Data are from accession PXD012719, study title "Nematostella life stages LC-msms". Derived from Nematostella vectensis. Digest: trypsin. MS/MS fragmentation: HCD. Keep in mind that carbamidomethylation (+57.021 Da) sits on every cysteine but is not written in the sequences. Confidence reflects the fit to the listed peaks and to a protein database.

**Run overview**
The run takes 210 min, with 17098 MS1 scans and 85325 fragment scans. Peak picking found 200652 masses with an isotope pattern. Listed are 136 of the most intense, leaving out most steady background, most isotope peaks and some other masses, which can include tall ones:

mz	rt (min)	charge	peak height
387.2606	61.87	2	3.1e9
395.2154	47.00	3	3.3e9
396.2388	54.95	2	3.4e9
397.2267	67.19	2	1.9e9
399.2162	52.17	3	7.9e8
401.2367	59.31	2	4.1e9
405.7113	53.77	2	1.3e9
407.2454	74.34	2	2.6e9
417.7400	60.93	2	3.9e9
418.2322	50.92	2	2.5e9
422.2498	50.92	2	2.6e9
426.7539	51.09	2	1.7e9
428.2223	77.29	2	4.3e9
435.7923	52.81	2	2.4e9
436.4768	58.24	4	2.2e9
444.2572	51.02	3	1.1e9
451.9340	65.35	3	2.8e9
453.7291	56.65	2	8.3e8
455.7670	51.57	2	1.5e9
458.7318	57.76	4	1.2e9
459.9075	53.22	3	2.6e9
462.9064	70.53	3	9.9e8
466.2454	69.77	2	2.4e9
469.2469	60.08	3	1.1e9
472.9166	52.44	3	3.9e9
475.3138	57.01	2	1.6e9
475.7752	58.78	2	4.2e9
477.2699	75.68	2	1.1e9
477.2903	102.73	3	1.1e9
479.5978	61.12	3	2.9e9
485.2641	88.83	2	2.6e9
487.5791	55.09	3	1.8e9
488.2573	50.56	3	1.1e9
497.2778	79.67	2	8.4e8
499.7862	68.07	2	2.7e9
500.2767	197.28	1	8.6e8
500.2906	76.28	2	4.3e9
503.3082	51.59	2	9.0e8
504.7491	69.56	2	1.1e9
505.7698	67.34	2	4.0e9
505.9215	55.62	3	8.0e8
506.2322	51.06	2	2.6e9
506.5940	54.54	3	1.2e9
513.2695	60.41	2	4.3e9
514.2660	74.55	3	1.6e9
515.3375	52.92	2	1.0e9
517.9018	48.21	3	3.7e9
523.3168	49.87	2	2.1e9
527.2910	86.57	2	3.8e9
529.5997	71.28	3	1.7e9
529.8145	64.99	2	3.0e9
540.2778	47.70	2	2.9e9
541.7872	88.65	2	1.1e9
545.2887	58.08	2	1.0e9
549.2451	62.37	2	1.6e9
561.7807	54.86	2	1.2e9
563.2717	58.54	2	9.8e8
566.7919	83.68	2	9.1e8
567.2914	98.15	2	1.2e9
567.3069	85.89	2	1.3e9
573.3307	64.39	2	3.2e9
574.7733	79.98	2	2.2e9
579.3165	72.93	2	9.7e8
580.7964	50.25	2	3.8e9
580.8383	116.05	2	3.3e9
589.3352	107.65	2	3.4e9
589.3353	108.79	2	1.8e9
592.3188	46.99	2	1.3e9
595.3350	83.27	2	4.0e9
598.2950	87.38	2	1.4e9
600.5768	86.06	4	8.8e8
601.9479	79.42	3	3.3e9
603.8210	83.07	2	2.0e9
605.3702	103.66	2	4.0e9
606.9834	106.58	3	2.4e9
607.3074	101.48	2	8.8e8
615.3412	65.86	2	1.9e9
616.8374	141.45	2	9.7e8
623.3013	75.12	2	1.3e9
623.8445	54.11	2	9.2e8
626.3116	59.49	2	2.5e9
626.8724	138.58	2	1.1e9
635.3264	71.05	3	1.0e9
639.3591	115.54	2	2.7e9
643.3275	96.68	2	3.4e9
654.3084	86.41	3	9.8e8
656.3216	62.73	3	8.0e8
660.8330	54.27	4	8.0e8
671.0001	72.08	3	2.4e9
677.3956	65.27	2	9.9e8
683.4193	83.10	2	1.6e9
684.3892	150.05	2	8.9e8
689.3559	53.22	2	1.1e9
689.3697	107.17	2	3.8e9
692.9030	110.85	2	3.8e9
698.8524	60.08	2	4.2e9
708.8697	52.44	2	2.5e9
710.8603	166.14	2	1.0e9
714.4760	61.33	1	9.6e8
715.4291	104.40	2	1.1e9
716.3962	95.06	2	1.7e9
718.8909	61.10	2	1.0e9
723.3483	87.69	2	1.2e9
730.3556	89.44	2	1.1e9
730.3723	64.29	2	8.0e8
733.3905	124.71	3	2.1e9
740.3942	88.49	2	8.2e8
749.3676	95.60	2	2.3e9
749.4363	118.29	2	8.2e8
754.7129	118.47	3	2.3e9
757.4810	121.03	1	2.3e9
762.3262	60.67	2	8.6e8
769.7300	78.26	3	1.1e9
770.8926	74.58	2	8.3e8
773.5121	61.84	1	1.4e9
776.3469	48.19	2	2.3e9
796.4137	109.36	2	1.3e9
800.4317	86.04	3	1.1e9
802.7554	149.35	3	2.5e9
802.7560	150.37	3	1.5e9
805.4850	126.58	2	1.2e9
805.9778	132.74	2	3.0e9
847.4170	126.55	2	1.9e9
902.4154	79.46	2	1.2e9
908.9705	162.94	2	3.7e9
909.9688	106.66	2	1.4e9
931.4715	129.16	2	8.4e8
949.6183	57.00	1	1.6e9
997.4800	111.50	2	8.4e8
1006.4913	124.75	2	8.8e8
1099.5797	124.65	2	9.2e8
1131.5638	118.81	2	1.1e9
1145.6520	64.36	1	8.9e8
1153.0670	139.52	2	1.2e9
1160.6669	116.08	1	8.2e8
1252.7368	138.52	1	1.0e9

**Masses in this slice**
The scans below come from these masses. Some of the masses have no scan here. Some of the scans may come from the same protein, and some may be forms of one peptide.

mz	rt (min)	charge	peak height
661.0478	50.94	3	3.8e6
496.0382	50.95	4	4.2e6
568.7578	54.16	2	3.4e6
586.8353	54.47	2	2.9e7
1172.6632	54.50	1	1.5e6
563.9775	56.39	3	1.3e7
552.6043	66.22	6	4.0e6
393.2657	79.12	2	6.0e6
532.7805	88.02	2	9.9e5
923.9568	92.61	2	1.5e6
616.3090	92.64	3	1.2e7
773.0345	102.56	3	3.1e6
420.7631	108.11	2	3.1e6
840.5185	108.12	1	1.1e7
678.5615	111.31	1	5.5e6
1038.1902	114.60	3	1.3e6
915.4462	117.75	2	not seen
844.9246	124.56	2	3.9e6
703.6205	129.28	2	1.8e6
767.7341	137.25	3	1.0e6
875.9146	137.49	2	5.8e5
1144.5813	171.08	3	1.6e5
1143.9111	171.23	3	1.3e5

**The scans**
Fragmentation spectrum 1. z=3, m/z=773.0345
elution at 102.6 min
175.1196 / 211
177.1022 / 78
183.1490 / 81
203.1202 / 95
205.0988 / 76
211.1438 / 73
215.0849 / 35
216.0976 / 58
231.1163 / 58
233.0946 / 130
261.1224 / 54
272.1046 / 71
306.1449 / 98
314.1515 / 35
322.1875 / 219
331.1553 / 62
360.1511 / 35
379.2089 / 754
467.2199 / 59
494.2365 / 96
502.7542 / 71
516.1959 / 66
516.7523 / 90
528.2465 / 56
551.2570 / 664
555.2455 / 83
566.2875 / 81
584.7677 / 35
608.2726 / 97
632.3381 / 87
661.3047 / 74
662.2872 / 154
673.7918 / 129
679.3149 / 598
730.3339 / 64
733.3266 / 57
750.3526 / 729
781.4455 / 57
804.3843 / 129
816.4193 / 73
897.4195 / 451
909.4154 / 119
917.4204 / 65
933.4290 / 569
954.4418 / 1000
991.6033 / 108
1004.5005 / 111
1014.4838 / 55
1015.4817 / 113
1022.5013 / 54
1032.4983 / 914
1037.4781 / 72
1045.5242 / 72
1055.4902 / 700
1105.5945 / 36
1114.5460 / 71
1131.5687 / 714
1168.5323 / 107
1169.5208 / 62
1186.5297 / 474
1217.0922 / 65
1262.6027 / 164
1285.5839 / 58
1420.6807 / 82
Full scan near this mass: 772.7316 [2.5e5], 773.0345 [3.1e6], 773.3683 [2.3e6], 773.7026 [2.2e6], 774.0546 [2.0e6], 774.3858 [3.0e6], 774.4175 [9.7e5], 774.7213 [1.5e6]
Fragment matches: 175.12 y1 | 177.10 int. GF-CO | 203.12 int. VM-CO | 205.10 int. GF | 215.08 int. MT-H2O | 231.12 int. VM | 233.09 int. MT | 306.14 int. TGF | 322.19 y2 | 331.16 y6-H2O++ | 379.21 y3 | 467.22 b8++ | 494.24 y4 | 516.75 b9++ | 528.25 y10++ | 551.26 y5 | 566.29 b10++ | 584.77 y11-H2O++ | 632.34 b5 | 661.30 y6-H2O | 662.29 y6-NH3 | 679.31 y6 | 730.33 y20+++ | 733.33 y7-NH3 | 750.35 y7 | 804.38 b7 | 897.42 y8 | 933.43 b8 | 954.44 y9 | 1004.50 a9 | 1014.48 b9-H2O | 1015.48 b9-NH3 | 1032.50 b9 | 1037.48 y10-H2O | 1055.49 y10 | 1114.55 b10-NH3 | 1131.57 b10 | 1186.53 y11 | 1262.60 b11 | 1420.68 b13
Top candidate: KFLQDGDEVVMTGFAQGDGFR [99%]

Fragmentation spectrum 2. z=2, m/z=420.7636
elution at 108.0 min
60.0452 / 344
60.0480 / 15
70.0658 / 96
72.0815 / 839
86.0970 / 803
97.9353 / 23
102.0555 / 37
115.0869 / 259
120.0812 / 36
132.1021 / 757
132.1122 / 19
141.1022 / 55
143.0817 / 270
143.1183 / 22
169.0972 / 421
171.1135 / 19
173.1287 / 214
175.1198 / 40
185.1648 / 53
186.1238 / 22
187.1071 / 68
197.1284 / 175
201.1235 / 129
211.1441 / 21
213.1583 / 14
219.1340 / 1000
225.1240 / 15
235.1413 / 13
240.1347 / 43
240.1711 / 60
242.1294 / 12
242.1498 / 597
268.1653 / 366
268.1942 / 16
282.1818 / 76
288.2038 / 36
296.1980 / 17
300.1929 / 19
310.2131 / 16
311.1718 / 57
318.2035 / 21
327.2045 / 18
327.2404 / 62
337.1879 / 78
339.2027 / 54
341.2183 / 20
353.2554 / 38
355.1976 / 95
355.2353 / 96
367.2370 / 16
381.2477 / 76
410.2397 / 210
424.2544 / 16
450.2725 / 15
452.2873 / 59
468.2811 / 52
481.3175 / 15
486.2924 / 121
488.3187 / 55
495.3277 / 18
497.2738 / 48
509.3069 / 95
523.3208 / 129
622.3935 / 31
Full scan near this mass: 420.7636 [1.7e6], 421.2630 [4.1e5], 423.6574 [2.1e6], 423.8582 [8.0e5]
Fragment matches: 60.05 immonium S | 70.07 immonium P | 72.08 immonium V | 86.10 immonium L/I | 115.09 a2 | 132.10 y1 | 141.10 int. PA-CO | 143.08 b2 | 143.12 int. AV-CO | 169.10 int. PA | 171.11 int. AV | 185.16 int. VL-CO | 187.11 int. VS | 201.12 y2-H2O | 211.14 int. LP | 213.16 int. VL | 219.13 y2 | 242.15 b3 | 268.17 int. PAV | 282.18 int. LPA | 300.19 y3-H2O | 310.21 int. VLP | 318.20 y3 | 327.24 a4 | 355.20 int. PAVS | 355.24 b4 | 381.25 int. AVLP | 452.29 b5 | 468.28 y5-H2O | 486.29 y5 | 495.33 a6 | 523.32 b6 | 622.39 b7
Top candidate: AAVLPAVSL [99%]

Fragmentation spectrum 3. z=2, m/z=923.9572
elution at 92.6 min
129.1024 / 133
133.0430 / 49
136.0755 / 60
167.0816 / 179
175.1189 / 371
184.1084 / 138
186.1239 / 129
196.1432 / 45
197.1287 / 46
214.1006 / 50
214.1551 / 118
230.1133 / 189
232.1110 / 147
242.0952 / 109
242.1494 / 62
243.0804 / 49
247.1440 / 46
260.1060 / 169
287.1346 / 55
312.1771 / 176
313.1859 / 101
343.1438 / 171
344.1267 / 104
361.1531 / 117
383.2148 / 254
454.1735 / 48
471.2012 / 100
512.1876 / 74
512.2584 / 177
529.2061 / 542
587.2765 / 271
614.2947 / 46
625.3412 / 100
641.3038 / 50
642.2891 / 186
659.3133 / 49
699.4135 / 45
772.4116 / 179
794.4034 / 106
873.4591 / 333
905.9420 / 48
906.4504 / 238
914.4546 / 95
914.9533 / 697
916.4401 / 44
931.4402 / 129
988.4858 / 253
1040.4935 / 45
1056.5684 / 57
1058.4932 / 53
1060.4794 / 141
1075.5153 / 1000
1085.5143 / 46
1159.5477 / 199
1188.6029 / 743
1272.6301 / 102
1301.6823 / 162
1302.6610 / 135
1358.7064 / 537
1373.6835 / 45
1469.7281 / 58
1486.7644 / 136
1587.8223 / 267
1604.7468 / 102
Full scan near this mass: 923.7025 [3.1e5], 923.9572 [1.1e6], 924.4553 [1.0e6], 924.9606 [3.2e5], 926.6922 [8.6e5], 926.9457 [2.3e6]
Fragment matches: 175.12 y1 | 230.11 int. TQ | 232.11 a2 | 242.10 b2-H2O | 243.08 b2-NH3 | 260.11 b2 | 287.13 int. TQG | 312.18 y2 | 343.14 b3-H2O | 344.13 b3-NH3 | 361.15 b3 | 383.21 y3 | 471.20 b4-H2O | 512.26 y4 | 529.21 b5-NH3 | 625.34 y5 | 641.30 b6-H2O | 642.29 b6-NH3 | 659.31 b6 | 772.41 b7 | 794.40 y14++ | 873.46 y7 | 914.95 prec-H2O++ | 988.49 y8 | 1058.49 b10-NH3 | 1075.52 b10 | 1188.60 y10 | 1301.68 y11 | 1358.71 y12 | 1469.73 y13-NH3 | 1486.76 y13 | 1587.82 y14
Top candidate: QMTQGLLSDTFLEAHR [99%]

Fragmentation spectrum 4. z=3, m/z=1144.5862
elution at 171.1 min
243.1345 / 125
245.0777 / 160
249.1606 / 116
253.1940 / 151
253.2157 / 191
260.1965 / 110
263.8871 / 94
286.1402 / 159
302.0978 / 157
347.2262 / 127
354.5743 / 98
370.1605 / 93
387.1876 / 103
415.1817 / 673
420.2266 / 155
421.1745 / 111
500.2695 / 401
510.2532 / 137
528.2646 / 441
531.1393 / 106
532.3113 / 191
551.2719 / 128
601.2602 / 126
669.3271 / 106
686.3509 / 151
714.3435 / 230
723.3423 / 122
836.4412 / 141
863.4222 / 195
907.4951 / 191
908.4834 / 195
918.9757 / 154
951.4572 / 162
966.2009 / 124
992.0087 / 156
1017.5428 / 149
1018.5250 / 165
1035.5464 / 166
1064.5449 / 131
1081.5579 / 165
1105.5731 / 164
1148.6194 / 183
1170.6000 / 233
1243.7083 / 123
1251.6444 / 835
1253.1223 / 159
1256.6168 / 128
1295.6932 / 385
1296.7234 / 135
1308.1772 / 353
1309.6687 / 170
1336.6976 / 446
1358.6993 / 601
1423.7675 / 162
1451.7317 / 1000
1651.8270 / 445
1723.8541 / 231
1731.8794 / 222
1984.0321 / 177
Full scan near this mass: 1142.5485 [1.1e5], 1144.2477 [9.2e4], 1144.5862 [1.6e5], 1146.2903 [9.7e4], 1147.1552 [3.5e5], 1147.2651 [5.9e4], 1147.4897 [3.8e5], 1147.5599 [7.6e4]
Fragment matches: 243.13 int. EL | 245.08 int. DE | 260.20 y2 | 286.14 b3 | 302.10 int. GDE | 387.19 a4 | 415.18 b4 | 420.23 y3 | 421.17 int. YEQ | 500.27 a5 | 510.25 b5-H2O | 528.26 b5 | 551.27 y4 | 686.35 a6 | 714.34 b6 | 723.34 y6 | 836.44 y7 | 951.46 y8 | 992.01 y18++ | 1064.54 y9 | 1105.57 y20++ | 1251.64 y22++ | 1308.18 y23++ | 1336.70 y12 | 1358.70 y24++ | 1451.73 y13 | 1651.83 y15
Top candidate: LGDELWTIYEQVFLASLDSGKLDLATMCLK selected as M+2 [99%]

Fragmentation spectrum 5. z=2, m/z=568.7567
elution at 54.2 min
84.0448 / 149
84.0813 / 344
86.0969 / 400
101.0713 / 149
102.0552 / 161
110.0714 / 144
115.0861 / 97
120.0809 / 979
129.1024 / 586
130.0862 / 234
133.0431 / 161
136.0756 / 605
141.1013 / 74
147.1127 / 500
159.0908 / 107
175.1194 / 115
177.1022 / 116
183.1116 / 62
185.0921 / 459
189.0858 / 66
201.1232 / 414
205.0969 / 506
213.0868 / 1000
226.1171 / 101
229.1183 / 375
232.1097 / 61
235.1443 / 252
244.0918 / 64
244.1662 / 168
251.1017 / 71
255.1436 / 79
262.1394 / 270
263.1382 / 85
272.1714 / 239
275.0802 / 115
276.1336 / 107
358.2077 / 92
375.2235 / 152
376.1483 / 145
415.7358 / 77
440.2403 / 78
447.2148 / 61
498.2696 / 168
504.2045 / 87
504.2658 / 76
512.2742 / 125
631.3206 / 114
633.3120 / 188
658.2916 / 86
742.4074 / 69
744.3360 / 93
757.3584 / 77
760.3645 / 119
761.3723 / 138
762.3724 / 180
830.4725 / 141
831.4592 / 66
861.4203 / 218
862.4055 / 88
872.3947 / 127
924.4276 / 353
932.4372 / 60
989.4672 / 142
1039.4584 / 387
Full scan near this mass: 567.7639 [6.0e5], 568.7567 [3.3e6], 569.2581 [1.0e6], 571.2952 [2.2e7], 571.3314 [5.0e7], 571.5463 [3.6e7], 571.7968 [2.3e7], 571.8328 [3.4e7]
Fragment matches: 84.04 immonium E-H2O | 84.08 immonium K-NH3 | 86.10 immonium L/I | 101.07 immonium Q | 102.06 immonium E | 129.10 y1-H2O | 130.09 y1-NH3 | 136.08 immonium Y | 147.11 y1 | 185.09 a2 | 213.09 b2 | 262.14 y2 | 375.22 y3 | 376.15 b3 | 504.20 b4 | 504.27 y4 | 633.31 y5 | 744.34 y6-NH3 | 761.37 y6 | 924.43 y7 | 1039.46 y8
Top candidate: PDYQEELDK [99%]

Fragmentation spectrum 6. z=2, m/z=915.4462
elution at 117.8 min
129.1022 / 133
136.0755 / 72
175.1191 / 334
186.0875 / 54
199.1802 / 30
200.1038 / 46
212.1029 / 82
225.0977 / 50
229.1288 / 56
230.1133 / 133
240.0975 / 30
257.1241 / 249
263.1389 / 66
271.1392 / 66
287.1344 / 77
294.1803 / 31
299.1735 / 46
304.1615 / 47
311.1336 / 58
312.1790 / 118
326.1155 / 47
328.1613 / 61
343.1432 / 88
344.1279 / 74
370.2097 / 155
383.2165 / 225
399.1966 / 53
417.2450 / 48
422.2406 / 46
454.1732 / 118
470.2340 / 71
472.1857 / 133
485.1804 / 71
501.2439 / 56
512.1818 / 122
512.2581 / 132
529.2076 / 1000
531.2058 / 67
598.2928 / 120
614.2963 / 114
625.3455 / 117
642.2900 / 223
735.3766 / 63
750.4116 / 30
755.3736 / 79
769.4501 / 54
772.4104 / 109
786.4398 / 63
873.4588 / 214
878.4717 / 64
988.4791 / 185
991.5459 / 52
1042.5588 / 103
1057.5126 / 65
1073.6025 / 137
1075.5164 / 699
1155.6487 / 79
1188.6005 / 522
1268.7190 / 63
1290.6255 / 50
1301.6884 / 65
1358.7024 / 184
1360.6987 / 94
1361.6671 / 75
Compared with scan 3, this peptide measures about 17.02 Da lighter. The peaks in common include that scan's y3, y4, y5, y7, y8, y10, y11 and y12. Moved by the same mass: that scan's b3 to 344.13, b6 to 642.29, b7 to 755.37.
Fragment matches: 175.12 y1 | 186.09 int. QG | 212.10 int. TQ-H2O | 230.11 int. TQ | 287.13 int. TQG | 299.17 int. QGL | 312.18 y2 | 326.12 b3-H2O | 344.13 b3 | 383.22 y3 | 454.17 b4-H2O | 472.19 b4 | 512.18 b5-NH3 | 512.26 y4 | 529.21 b5 | 614.30 a6 | 625.35 y5 | 642.29 b6 | 735.38 y13-NH3++ | 755.37 b7 | 772.41 y6 | 873.46 y7 | 988.48 y8 | 1057.51 y9-H2O | 1075.52 y9 | 1188.60 y10 | 1301.69 y11 | 1358.70 y12
Top candidate: [Gln->pyro-Glu]-QMTQGLLSDTFLEAHR [99%]

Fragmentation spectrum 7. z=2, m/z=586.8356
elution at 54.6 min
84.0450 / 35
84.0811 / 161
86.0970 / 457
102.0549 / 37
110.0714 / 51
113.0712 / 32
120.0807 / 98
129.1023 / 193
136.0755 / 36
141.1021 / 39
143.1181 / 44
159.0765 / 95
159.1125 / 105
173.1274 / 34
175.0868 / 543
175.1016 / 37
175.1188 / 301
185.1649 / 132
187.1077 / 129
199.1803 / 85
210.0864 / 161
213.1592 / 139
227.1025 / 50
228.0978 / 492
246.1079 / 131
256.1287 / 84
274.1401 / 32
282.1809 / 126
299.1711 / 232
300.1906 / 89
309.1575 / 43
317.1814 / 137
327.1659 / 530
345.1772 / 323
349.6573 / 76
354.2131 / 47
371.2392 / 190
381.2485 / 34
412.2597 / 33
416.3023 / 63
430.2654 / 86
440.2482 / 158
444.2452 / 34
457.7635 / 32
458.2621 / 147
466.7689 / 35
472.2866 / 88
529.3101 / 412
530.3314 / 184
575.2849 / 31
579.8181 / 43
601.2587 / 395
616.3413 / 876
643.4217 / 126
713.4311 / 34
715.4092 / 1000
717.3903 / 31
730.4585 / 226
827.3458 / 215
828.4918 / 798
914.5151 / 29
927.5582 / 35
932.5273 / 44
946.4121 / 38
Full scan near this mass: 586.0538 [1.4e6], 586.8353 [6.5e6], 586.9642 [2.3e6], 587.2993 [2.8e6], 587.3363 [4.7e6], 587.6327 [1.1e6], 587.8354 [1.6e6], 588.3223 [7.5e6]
Fragment matches: 86.10 immonium L/I | 159.08 b2 | 159.11 int. SV-CO | 175.12 y1 | 185.16 int. VI-CO | 187.11 int. SV | 213.16 int. VI | 228.10 b3-H2O | 246.11 b3 | 256.13 int. GTP | 274.14 int. SSV | 282.18 int. SVI-H2O | 300.19 int. SVI | 317.18 a4 | 327.17 b4-H2O | 345.18 b4 | 354.21 y3-NH3 | 371.24 y3 | 430.27 a5 | 440.25 b5-H2O | 458.26 b5 | 472.29 y4 | 529.31 y5 | 616.34 y6 | 715.41 y7 | 828.49 y8 | 927.56 y9
Top candidate: ASSVIVSGTPVR [99%]

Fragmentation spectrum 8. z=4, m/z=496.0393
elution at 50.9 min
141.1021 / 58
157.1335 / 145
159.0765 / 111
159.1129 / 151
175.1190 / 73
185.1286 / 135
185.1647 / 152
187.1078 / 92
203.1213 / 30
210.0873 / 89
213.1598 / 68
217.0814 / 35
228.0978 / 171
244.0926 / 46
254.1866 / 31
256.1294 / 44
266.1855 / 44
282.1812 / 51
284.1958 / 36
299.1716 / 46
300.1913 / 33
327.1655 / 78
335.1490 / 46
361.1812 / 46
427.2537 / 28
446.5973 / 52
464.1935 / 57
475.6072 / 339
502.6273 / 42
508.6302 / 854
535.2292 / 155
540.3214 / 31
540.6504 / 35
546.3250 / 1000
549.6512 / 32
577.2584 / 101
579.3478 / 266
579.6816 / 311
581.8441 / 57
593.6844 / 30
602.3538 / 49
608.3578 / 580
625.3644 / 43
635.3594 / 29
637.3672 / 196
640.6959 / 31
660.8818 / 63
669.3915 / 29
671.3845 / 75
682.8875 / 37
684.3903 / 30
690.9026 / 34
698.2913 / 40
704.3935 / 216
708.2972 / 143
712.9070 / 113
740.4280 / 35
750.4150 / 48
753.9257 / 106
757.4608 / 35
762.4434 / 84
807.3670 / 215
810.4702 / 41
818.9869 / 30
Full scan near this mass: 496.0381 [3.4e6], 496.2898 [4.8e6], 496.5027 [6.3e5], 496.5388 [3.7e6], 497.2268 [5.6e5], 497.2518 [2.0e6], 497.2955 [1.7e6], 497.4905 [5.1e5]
Fragment matches: 159.08 b2 | 159.11 int. SV-CO | 175.12 y1 | 185.16 int. VI-CO | 187.11 int. SV | 213.16 int. VI | 228.10 b3-H2O | 256.13 int. GTP | 282.18 int. SVI-H2O | 299.17 int. IGQ | 300.19 int. SVI | 327.17 b4-H2O | 446.60 y12+++ | 475.61 y13+++ | 508.63 y14+++ | 546.33 y15+++ | 579.35 y16+++ | 579.68 y16+++ M+1 | 581.84 y10-NH3++ | 608.36 y17+++ | 637.37 y18+++ | 660.88 y12-NH3++ | 669.39 y12++ | 671.38 y6 | 712.91 y13++ | 753.93 y14-NH3++ | 762.44 y14++ | 818.99 y15++
Top candidate: ASSVIVSGTPVRRPIGQTR [99%]

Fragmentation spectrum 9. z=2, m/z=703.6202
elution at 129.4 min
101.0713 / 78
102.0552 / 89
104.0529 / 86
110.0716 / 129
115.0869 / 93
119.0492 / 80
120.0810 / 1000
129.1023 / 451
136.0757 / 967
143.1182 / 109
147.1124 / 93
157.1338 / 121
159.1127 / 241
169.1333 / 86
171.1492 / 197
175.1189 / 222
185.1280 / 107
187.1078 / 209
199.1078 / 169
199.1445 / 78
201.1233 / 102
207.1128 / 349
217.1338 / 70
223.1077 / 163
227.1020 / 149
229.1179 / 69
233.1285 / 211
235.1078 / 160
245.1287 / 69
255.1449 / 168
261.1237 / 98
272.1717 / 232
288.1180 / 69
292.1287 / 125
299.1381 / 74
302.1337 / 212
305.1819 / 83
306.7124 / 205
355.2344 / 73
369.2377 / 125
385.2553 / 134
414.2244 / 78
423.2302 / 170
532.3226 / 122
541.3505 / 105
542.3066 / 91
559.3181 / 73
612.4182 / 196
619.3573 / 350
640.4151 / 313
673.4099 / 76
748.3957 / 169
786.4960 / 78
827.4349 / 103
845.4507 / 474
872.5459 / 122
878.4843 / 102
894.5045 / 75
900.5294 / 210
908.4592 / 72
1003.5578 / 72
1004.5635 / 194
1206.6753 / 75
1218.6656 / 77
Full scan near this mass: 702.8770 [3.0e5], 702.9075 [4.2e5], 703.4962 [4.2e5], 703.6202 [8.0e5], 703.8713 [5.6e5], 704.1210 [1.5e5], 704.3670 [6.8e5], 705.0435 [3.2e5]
Fragment matches: no ion series assigned
Top candidate: none found

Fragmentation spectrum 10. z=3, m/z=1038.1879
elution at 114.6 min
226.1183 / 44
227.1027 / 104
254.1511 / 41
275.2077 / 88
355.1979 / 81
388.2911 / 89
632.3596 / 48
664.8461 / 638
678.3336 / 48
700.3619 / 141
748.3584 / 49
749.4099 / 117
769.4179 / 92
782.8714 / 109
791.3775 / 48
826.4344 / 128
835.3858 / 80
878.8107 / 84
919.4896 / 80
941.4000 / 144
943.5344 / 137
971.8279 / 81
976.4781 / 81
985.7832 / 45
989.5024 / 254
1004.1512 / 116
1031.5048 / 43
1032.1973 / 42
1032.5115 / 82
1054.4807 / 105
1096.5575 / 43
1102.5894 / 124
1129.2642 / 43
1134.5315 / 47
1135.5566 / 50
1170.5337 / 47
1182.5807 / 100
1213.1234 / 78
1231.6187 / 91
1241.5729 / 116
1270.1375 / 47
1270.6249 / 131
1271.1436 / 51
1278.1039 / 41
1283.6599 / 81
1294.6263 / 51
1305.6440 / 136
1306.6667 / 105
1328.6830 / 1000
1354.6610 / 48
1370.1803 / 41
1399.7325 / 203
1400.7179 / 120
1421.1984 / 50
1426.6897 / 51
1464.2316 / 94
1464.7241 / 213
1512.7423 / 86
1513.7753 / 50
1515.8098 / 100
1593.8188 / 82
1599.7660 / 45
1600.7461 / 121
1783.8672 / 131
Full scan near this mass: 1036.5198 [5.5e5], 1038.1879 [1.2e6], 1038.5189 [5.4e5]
Fragment matches: 227.10 int. PE | 254.15 b3-H2O | 275.21 y2 | 355.20 b4-H2O | 388.29 y3 | 632.36 y5 | 664.85 y11++ | 700.36 y12++ | 748.36 b14-NH3++ | 769.42 y6 | 791.38 b15-H2O++ | 826.43 y7 | 835.39 b8 | 976.48 y26+++ | 989.50 y8 | 1032.20 prec-NH3+++ | 1102.59 y9 | 1231.62 y10 | 1241.57 b11 | 1270.14 y22++ | 1305.64 y23++ | 1328.68 y11 | 1354.66 b12 | 1370.18 y24++ | 1399.73 y12 | 1464.23 y26++ | 1464.72 y26++ M+1 | 1512.74 b14 | 1599.77 b15 | 1783.87 b17
Top candidate: ALSTEADFYDKLASSLAPEIYGHEDIKK selected as M+1 [99%]

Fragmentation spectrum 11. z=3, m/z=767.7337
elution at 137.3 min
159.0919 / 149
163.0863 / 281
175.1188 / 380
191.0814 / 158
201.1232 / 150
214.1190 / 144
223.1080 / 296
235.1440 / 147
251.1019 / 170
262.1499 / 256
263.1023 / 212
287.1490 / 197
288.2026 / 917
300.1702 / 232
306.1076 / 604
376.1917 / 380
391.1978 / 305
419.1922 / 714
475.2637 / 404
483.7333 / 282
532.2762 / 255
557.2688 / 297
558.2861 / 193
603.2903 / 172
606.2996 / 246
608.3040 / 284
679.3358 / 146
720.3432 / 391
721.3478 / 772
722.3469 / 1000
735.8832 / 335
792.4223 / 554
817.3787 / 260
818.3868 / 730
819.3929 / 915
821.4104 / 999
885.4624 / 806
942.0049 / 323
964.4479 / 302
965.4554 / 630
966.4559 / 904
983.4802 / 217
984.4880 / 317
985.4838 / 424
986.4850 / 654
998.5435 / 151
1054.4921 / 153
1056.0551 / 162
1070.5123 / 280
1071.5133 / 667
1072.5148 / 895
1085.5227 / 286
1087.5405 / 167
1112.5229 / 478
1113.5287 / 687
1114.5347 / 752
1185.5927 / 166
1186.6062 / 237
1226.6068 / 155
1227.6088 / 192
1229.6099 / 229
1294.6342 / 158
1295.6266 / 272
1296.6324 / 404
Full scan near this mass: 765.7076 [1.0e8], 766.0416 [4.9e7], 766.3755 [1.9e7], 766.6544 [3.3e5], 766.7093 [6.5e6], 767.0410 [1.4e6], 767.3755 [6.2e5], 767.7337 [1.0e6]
Fragment matches: 159.09 immonium W | 163.09 a1 | 175.12 y1 | 191.08 b1 | 288.20 y2 | 306.11 b2 | 391.20 a3 | 419.19 b3 | 532.28 b4 | 606.30 y10-H2O++ | 679.34 y11++ | 735.88 y12++ | 792.42 y13++ | 885.46 y14++ | 942.00 y15++ | 986.49 y8 | 998.54 y16++ | 1056.06 y17++ | 1229.61 y10
Top candidate: [Carbamyl]-FDLLWLIQDKPDKENDLR [90%]

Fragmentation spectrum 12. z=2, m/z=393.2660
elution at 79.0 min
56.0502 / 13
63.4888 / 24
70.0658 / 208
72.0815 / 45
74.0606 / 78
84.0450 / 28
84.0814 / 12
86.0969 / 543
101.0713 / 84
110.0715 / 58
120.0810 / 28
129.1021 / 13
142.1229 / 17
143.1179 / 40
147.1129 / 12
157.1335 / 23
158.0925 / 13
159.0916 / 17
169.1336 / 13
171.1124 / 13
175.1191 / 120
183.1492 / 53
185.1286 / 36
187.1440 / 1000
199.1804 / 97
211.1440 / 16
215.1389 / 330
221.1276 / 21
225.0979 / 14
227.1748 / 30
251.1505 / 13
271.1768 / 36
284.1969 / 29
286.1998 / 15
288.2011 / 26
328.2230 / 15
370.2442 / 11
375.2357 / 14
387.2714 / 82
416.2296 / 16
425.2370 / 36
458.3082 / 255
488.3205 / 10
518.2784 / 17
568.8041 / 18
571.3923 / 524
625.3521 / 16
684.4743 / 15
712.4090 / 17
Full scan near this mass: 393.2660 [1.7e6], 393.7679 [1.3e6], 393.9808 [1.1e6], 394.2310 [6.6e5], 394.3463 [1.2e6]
Fragment matches: 72.08 immonium V | 74.06 a1 | 86.10 immonium L/I | 143.12 int. AV-CO | 157.13 int. LA-CO | 158.09 y1-NH3 | 171.11 int. AV | 175.12 y1 | 185.13 int. LA | 187.14 a2 | 199.18 int. LL-CO | 215.14 b2 | 227.17 int. LL | 271.18 y2-NH3 | 284.20 int. LAV | 286.20 y5++ | 288.20 y2 | 328.22 b3 | 370.24 y3-NH3 | 387.27 y3 | 458.31 y4 | 571.39 y5 | 684.47 y6
Top candidate: TLLAVLR [99%]

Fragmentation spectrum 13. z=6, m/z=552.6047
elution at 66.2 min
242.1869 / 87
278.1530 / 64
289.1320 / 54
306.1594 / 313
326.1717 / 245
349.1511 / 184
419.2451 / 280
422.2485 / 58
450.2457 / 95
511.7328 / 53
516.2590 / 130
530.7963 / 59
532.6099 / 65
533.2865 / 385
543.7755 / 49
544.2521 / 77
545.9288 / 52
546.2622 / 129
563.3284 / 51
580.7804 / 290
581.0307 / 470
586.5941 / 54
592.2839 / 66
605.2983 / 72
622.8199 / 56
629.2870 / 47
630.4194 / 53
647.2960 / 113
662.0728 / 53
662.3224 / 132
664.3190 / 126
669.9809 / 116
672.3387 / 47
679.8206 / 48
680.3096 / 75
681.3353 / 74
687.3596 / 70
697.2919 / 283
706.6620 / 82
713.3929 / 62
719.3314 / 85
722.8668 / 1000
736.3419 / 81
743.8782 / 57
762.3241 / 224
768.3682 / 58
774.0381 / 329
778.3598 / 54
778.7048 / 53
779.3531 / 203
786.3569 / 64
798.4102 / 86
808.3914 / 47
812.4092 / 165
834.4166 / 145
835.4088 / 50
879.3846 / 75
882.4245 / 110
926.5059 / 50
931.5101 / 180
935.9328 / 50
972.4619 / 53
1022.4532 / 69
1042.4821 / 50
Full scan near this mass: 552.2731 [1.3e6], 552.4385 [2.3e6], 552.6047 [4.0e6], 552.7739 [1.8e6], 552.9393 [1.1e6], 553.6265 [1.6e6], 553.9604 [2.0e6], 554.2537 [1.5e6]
Fragment matches: 289.13 y2-NH3 | 306.16 y2 | 326.17 int. DPL | 419.25 y3 | 422.25 a4 | 450.25 b4 | 516.26 y4-NH3 | 533.29 y4 | 544.25 y9-NH3++ | 563.33 b5 | 647.30 y5-NH3 | 664.32 y5 | 681.34 b18+++ | 697.29 int. PPSHYD | 706.66 y18+++ | 743.88 b13++ | 762.32 y6-NH3 | 774.04 b20+++ | 779.35 y6 | 786.36 y13-NH3++ | 812.41 b14++ | 882.42 b23+++ | 926.51 b8 | 972.46 y8-NH3
Top candidate: LAQHITYVHQHSAHPPSHYDPLDMNLMR selected as M+2 [90%]

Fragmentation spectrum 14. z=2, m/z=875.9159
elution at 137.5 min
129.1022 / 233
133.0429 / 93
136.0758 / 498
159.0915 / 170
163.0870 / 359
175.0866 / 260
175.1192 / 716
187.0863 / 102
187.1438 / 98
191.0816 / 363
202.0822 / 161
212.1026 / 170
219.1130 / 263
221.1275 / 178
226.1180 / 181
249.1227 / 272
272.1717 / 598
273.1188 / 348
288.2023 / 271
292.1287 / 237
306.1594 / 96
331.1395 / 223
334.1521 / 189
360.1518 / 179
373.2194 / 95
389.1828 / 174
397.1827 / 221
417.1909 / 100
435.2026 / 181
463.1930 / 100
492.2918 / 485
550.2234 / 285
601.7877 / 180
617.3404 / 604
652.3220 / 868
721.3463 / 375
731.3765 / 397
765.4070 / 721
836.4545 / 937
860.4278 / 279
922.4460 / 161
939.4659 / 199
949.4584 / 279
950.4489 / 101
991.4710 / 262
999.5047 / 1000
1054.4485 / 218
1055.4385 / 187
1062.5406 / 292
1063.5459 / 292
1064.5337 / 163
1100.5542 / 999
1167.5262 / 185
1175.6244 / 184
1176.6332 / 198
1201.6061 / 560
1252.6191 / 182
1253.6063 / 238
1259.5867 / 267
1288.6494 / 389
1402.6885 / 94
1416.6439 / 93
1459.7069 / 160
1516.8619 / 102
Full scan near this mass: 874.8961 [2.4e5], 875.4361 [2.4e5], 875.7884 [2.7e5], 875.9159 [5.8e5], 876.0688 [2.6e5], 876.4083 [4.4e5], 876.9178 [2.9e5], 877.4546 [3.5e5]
Fragment matches: 133.04 immonium C(cam) | 136.08 immonium Y | 163.09 a1 | 175.12 y1 | 191.08 b1 | 202.08 int. NS | 273.12 int. TGN | 288.20 y2 | 292.13 b2 | 331.14 b3-H2O | 360.15 int. TGNS | 463.19 b4 | 492.29 y4 | 550.22 b5 | 652.32 y5 | 721.35 y13-H2O++ | 765.41 y6 | 836.45 y7 | 999.50 y8 | 1100.55 y9 | 1201.61 y10 | 1288.65 y11 | 1402.69 y12 | 1459.71 y13
Top candidate: [Carbamyl]-FTGNSTTYALCGFLR [85%] or other [15%]

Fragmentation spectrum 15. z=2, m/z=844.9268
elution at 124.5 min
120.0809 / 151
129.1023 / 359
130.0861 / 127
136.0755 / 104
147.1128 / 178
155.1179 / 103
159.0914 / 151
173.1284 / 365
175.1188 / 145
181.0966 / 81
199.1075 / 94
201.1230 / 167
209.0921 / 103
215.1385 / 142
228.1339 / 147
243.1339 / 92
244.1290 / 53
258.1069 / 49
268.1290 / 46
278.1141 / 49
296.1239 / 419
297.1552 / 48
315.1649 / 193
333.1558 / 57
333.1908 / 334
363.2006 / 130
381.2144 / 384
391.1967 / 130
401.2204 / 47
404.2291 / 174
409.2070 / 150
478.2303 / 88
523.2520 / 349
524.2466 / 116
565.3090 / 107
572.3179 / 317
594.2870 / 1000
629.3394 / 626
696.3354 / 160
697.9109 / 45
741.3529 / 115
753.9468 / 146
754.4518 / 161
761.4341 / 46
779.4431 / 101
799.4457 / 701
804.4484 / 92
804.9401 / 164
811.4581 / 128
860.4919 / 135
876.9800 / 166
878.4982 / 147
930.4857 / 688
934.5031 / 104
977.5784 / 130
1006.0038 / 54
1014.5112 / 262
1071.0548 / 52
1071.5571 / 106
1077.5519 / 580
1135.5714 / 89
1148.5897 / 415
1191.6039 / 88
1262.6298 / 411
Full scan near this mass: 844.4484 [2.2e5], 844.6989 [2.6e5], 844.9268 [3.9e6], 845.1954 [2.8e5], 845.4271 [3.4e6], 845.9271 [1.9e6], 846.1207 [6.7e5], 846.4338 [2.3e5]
Fragment matches: 120.08 immonium F | 129.10 y1-H2O | 130.09 y1-NH3 | 147.11 y1 | 159.09 immonium W | 173.13 int. SL-CO | 199.11 a2 | 201.12 int. SL | 209.09 b2-H2O | 228.13 int. LN | 296.12 b3-H2O | 297.16 int. GPAA | 315.16 int. SLN | 333.16 int. NAF | 333.19 y2 | 404.23 y3 | 409.21 b4-H2O | 523.25 b5-H2O | 572.32 y5 | 594.29 b6-H2O | 629.34 y6 | 741.35 b7-H2O | 799.45 y8 | 930.49 y9 | 1077.55 y10 | 1148.59 y11 | 1262.63 y12
Top candidate: EPSLNAFMGLGPAAWK [99%]

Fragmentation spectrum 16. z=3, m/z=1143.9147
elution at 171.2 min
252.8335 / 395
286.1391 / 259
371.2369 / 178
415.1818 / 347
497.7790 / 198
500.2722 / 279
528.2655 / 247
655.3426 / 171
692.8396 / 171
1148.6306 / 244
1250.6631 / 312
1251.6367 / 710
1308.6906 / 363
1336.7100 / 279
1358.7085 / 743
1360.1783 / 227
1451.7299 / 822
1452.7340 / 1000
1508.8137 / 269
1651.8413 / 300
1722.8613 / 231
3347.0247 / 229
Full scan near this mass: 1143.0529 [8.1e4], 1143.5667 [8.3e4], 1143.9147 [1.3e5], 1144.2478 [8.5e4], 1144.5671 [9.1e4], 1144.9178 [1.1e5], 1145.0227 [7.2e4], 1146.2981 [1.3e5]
Fragment matches: 286.14 b3 | 415.18 b4 | 500.27 a5 | 528.27 b5 | 1251.64 y22++ | 1336.71 y12 | 1358.71 y24++ | 1451.73 y13 | 1452.73 y13 M+1 | 1651.84 y15 | 1722.86 y16
Top candidate: LGDELWTIYEQVFLASLDSGKLDLATMCLK [90%]

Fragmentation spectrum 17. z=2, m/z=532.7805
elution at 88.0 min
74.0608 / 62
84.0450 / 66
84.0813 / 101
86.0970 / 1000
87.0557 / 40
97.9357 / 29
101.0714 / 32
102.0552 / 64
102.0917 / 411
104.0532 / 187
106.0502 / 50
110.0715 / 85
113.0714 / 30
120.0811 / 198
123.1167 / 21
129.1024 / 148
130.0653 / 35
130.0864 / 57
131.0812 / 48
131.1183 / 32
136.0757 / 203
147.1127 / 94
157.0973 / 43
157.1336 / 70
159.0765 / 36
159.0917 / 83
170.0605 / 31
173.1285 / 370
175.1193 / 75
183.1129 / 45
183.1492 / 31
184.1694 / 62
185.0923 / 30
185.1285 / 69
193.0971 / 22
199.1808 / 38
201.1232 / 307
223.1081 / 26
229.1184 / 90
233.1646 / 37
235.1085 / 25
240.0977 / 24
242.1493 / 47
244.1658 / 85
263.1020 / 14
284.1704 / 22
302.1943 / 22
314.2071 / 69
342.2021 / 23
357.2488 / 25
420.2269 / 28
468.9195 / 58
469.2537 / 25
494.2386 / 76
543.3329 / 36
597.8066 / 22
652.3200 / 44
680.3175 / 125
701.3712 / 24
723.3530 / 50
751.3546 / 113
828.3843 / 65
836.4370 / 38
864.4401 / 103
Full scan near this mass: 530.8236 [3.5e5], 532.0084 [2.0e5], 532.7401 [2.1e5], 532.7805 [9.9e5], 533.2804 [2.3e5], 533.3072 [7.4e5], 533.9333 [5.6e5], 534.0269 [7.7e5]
Fragment matches: 74.06 immonium T | 84.08 immonium K-NH3 | 86.10 immonium L/I | 104.05 immonium M | 129.10 y1-H2O | 130.09 y1-NH3 | 147.11 y1 | 201.12 a2 | 229.12 b2 | 314.21 a3 | 342.20 b3 | 420.23 y3 | 652.32 y5 | 723.35 y6 | 836.44 y7
Top candidate: LDLATMCLK [90%]

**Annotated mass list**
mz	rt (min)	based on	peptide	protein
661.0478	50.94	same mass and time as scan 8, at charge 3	ASSVIVSGTPVRRPIGQTR	Fumarylacetoacetase (A7RY01)
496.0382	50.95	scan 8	ASSVIVSGTPVRRPIGQTR	Fumarylacetoacetase (A7RY01)
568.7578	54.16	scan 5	PDYQEELDK	MCM7
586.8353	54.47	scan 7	ASSVIVSGTPVR	Fumarylacetoacetase (A7RY01)
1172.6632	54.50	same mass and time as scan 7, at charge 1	ASSVIVSGTPVR	Fumarylacetoacetase (A7RY01)
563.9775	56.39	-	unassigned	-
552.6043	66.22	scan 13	LAQHITYVHQHSAHPPSHYDPLDMNLMR selected as M+2	MCM7
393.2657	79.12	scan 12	TLLAVLR	MCM7
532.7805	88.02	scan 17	LDLATMCLK	ER membrane protein complex subunit 2 (A7S9U3)
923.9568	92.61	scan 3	QMTQGLLSDTFLEAHR	MCM7
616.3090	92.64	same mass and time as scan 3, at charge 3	QMTQGLLSDTFLEAHR	MCM7
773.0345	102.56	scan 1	KFLQDGDEVVMTGFAQGDGFR	Fumarylacetoacetase (A7RY01)
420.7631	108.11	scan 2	AAVLPAVSL	Fumarylacetoacetase (A7RY01)
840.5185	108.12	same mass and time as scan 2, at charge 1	AAVLPAVSL	Fumarylacetoacetase (A7RY01)
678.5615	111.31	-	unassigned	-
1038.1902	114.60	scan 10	ALSTEADFYDKLASSLAPEIYGHEDIKK selected as M+1	MCM7
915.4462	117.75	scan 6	[Gln->pyro-Glu]-QMTQGLLSDTFLEAHR	MCM7
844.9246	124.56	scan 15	EPSLNAFMGLGPAAWK	Fumarylacetoacetase (A7RY01)
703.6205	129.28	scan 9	unassigned	-
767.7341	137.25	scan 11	[Carbamyl]-FDLLWLIQDKPDKENDLR	MCM7
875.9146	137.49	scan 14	[Carbamyl]-FTGNSTTYALCGFLR	40S ribosomal protein S21 (A7S8Q0)
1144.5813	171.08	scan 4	LGDELWTIYEQVFLASLDSGKLDLATMCLK selected as M+2	ER membrane protein complex subunit 2 (A7S9U3)
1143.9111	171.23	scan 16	LGDELWTIYEQVFLASLDSGKLDLATMCLK	ER membrane protein complex subunit 2 (A7S9U3)

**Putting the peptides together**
- Scans 1, 2, 7, 8 and 15: 5 peptides of Fumarylacetoacetase (NEMVEDRAFT_v1g241460, A7RY01). These scans cover residues 64-79, 163-181, 382-402 and 410-418 of its 418 residues.
- Scans 3, 5, 6, 10, 11, 12 and 13: 6 peptides of DNA replication licensing factor MCM7 (MCM7, A7SEF9). These scans cover residues 2-10, 286-301, 325-352, 515-560 and 605-611 of its 719 residues.
- Scans 4, 16 and 17: 2 peptides of ER membrane protein complex subunit 2 (NEMVEDRAFT_v1g110221, A7S9U3). These scans cover residues 44-73 of its 299 residues.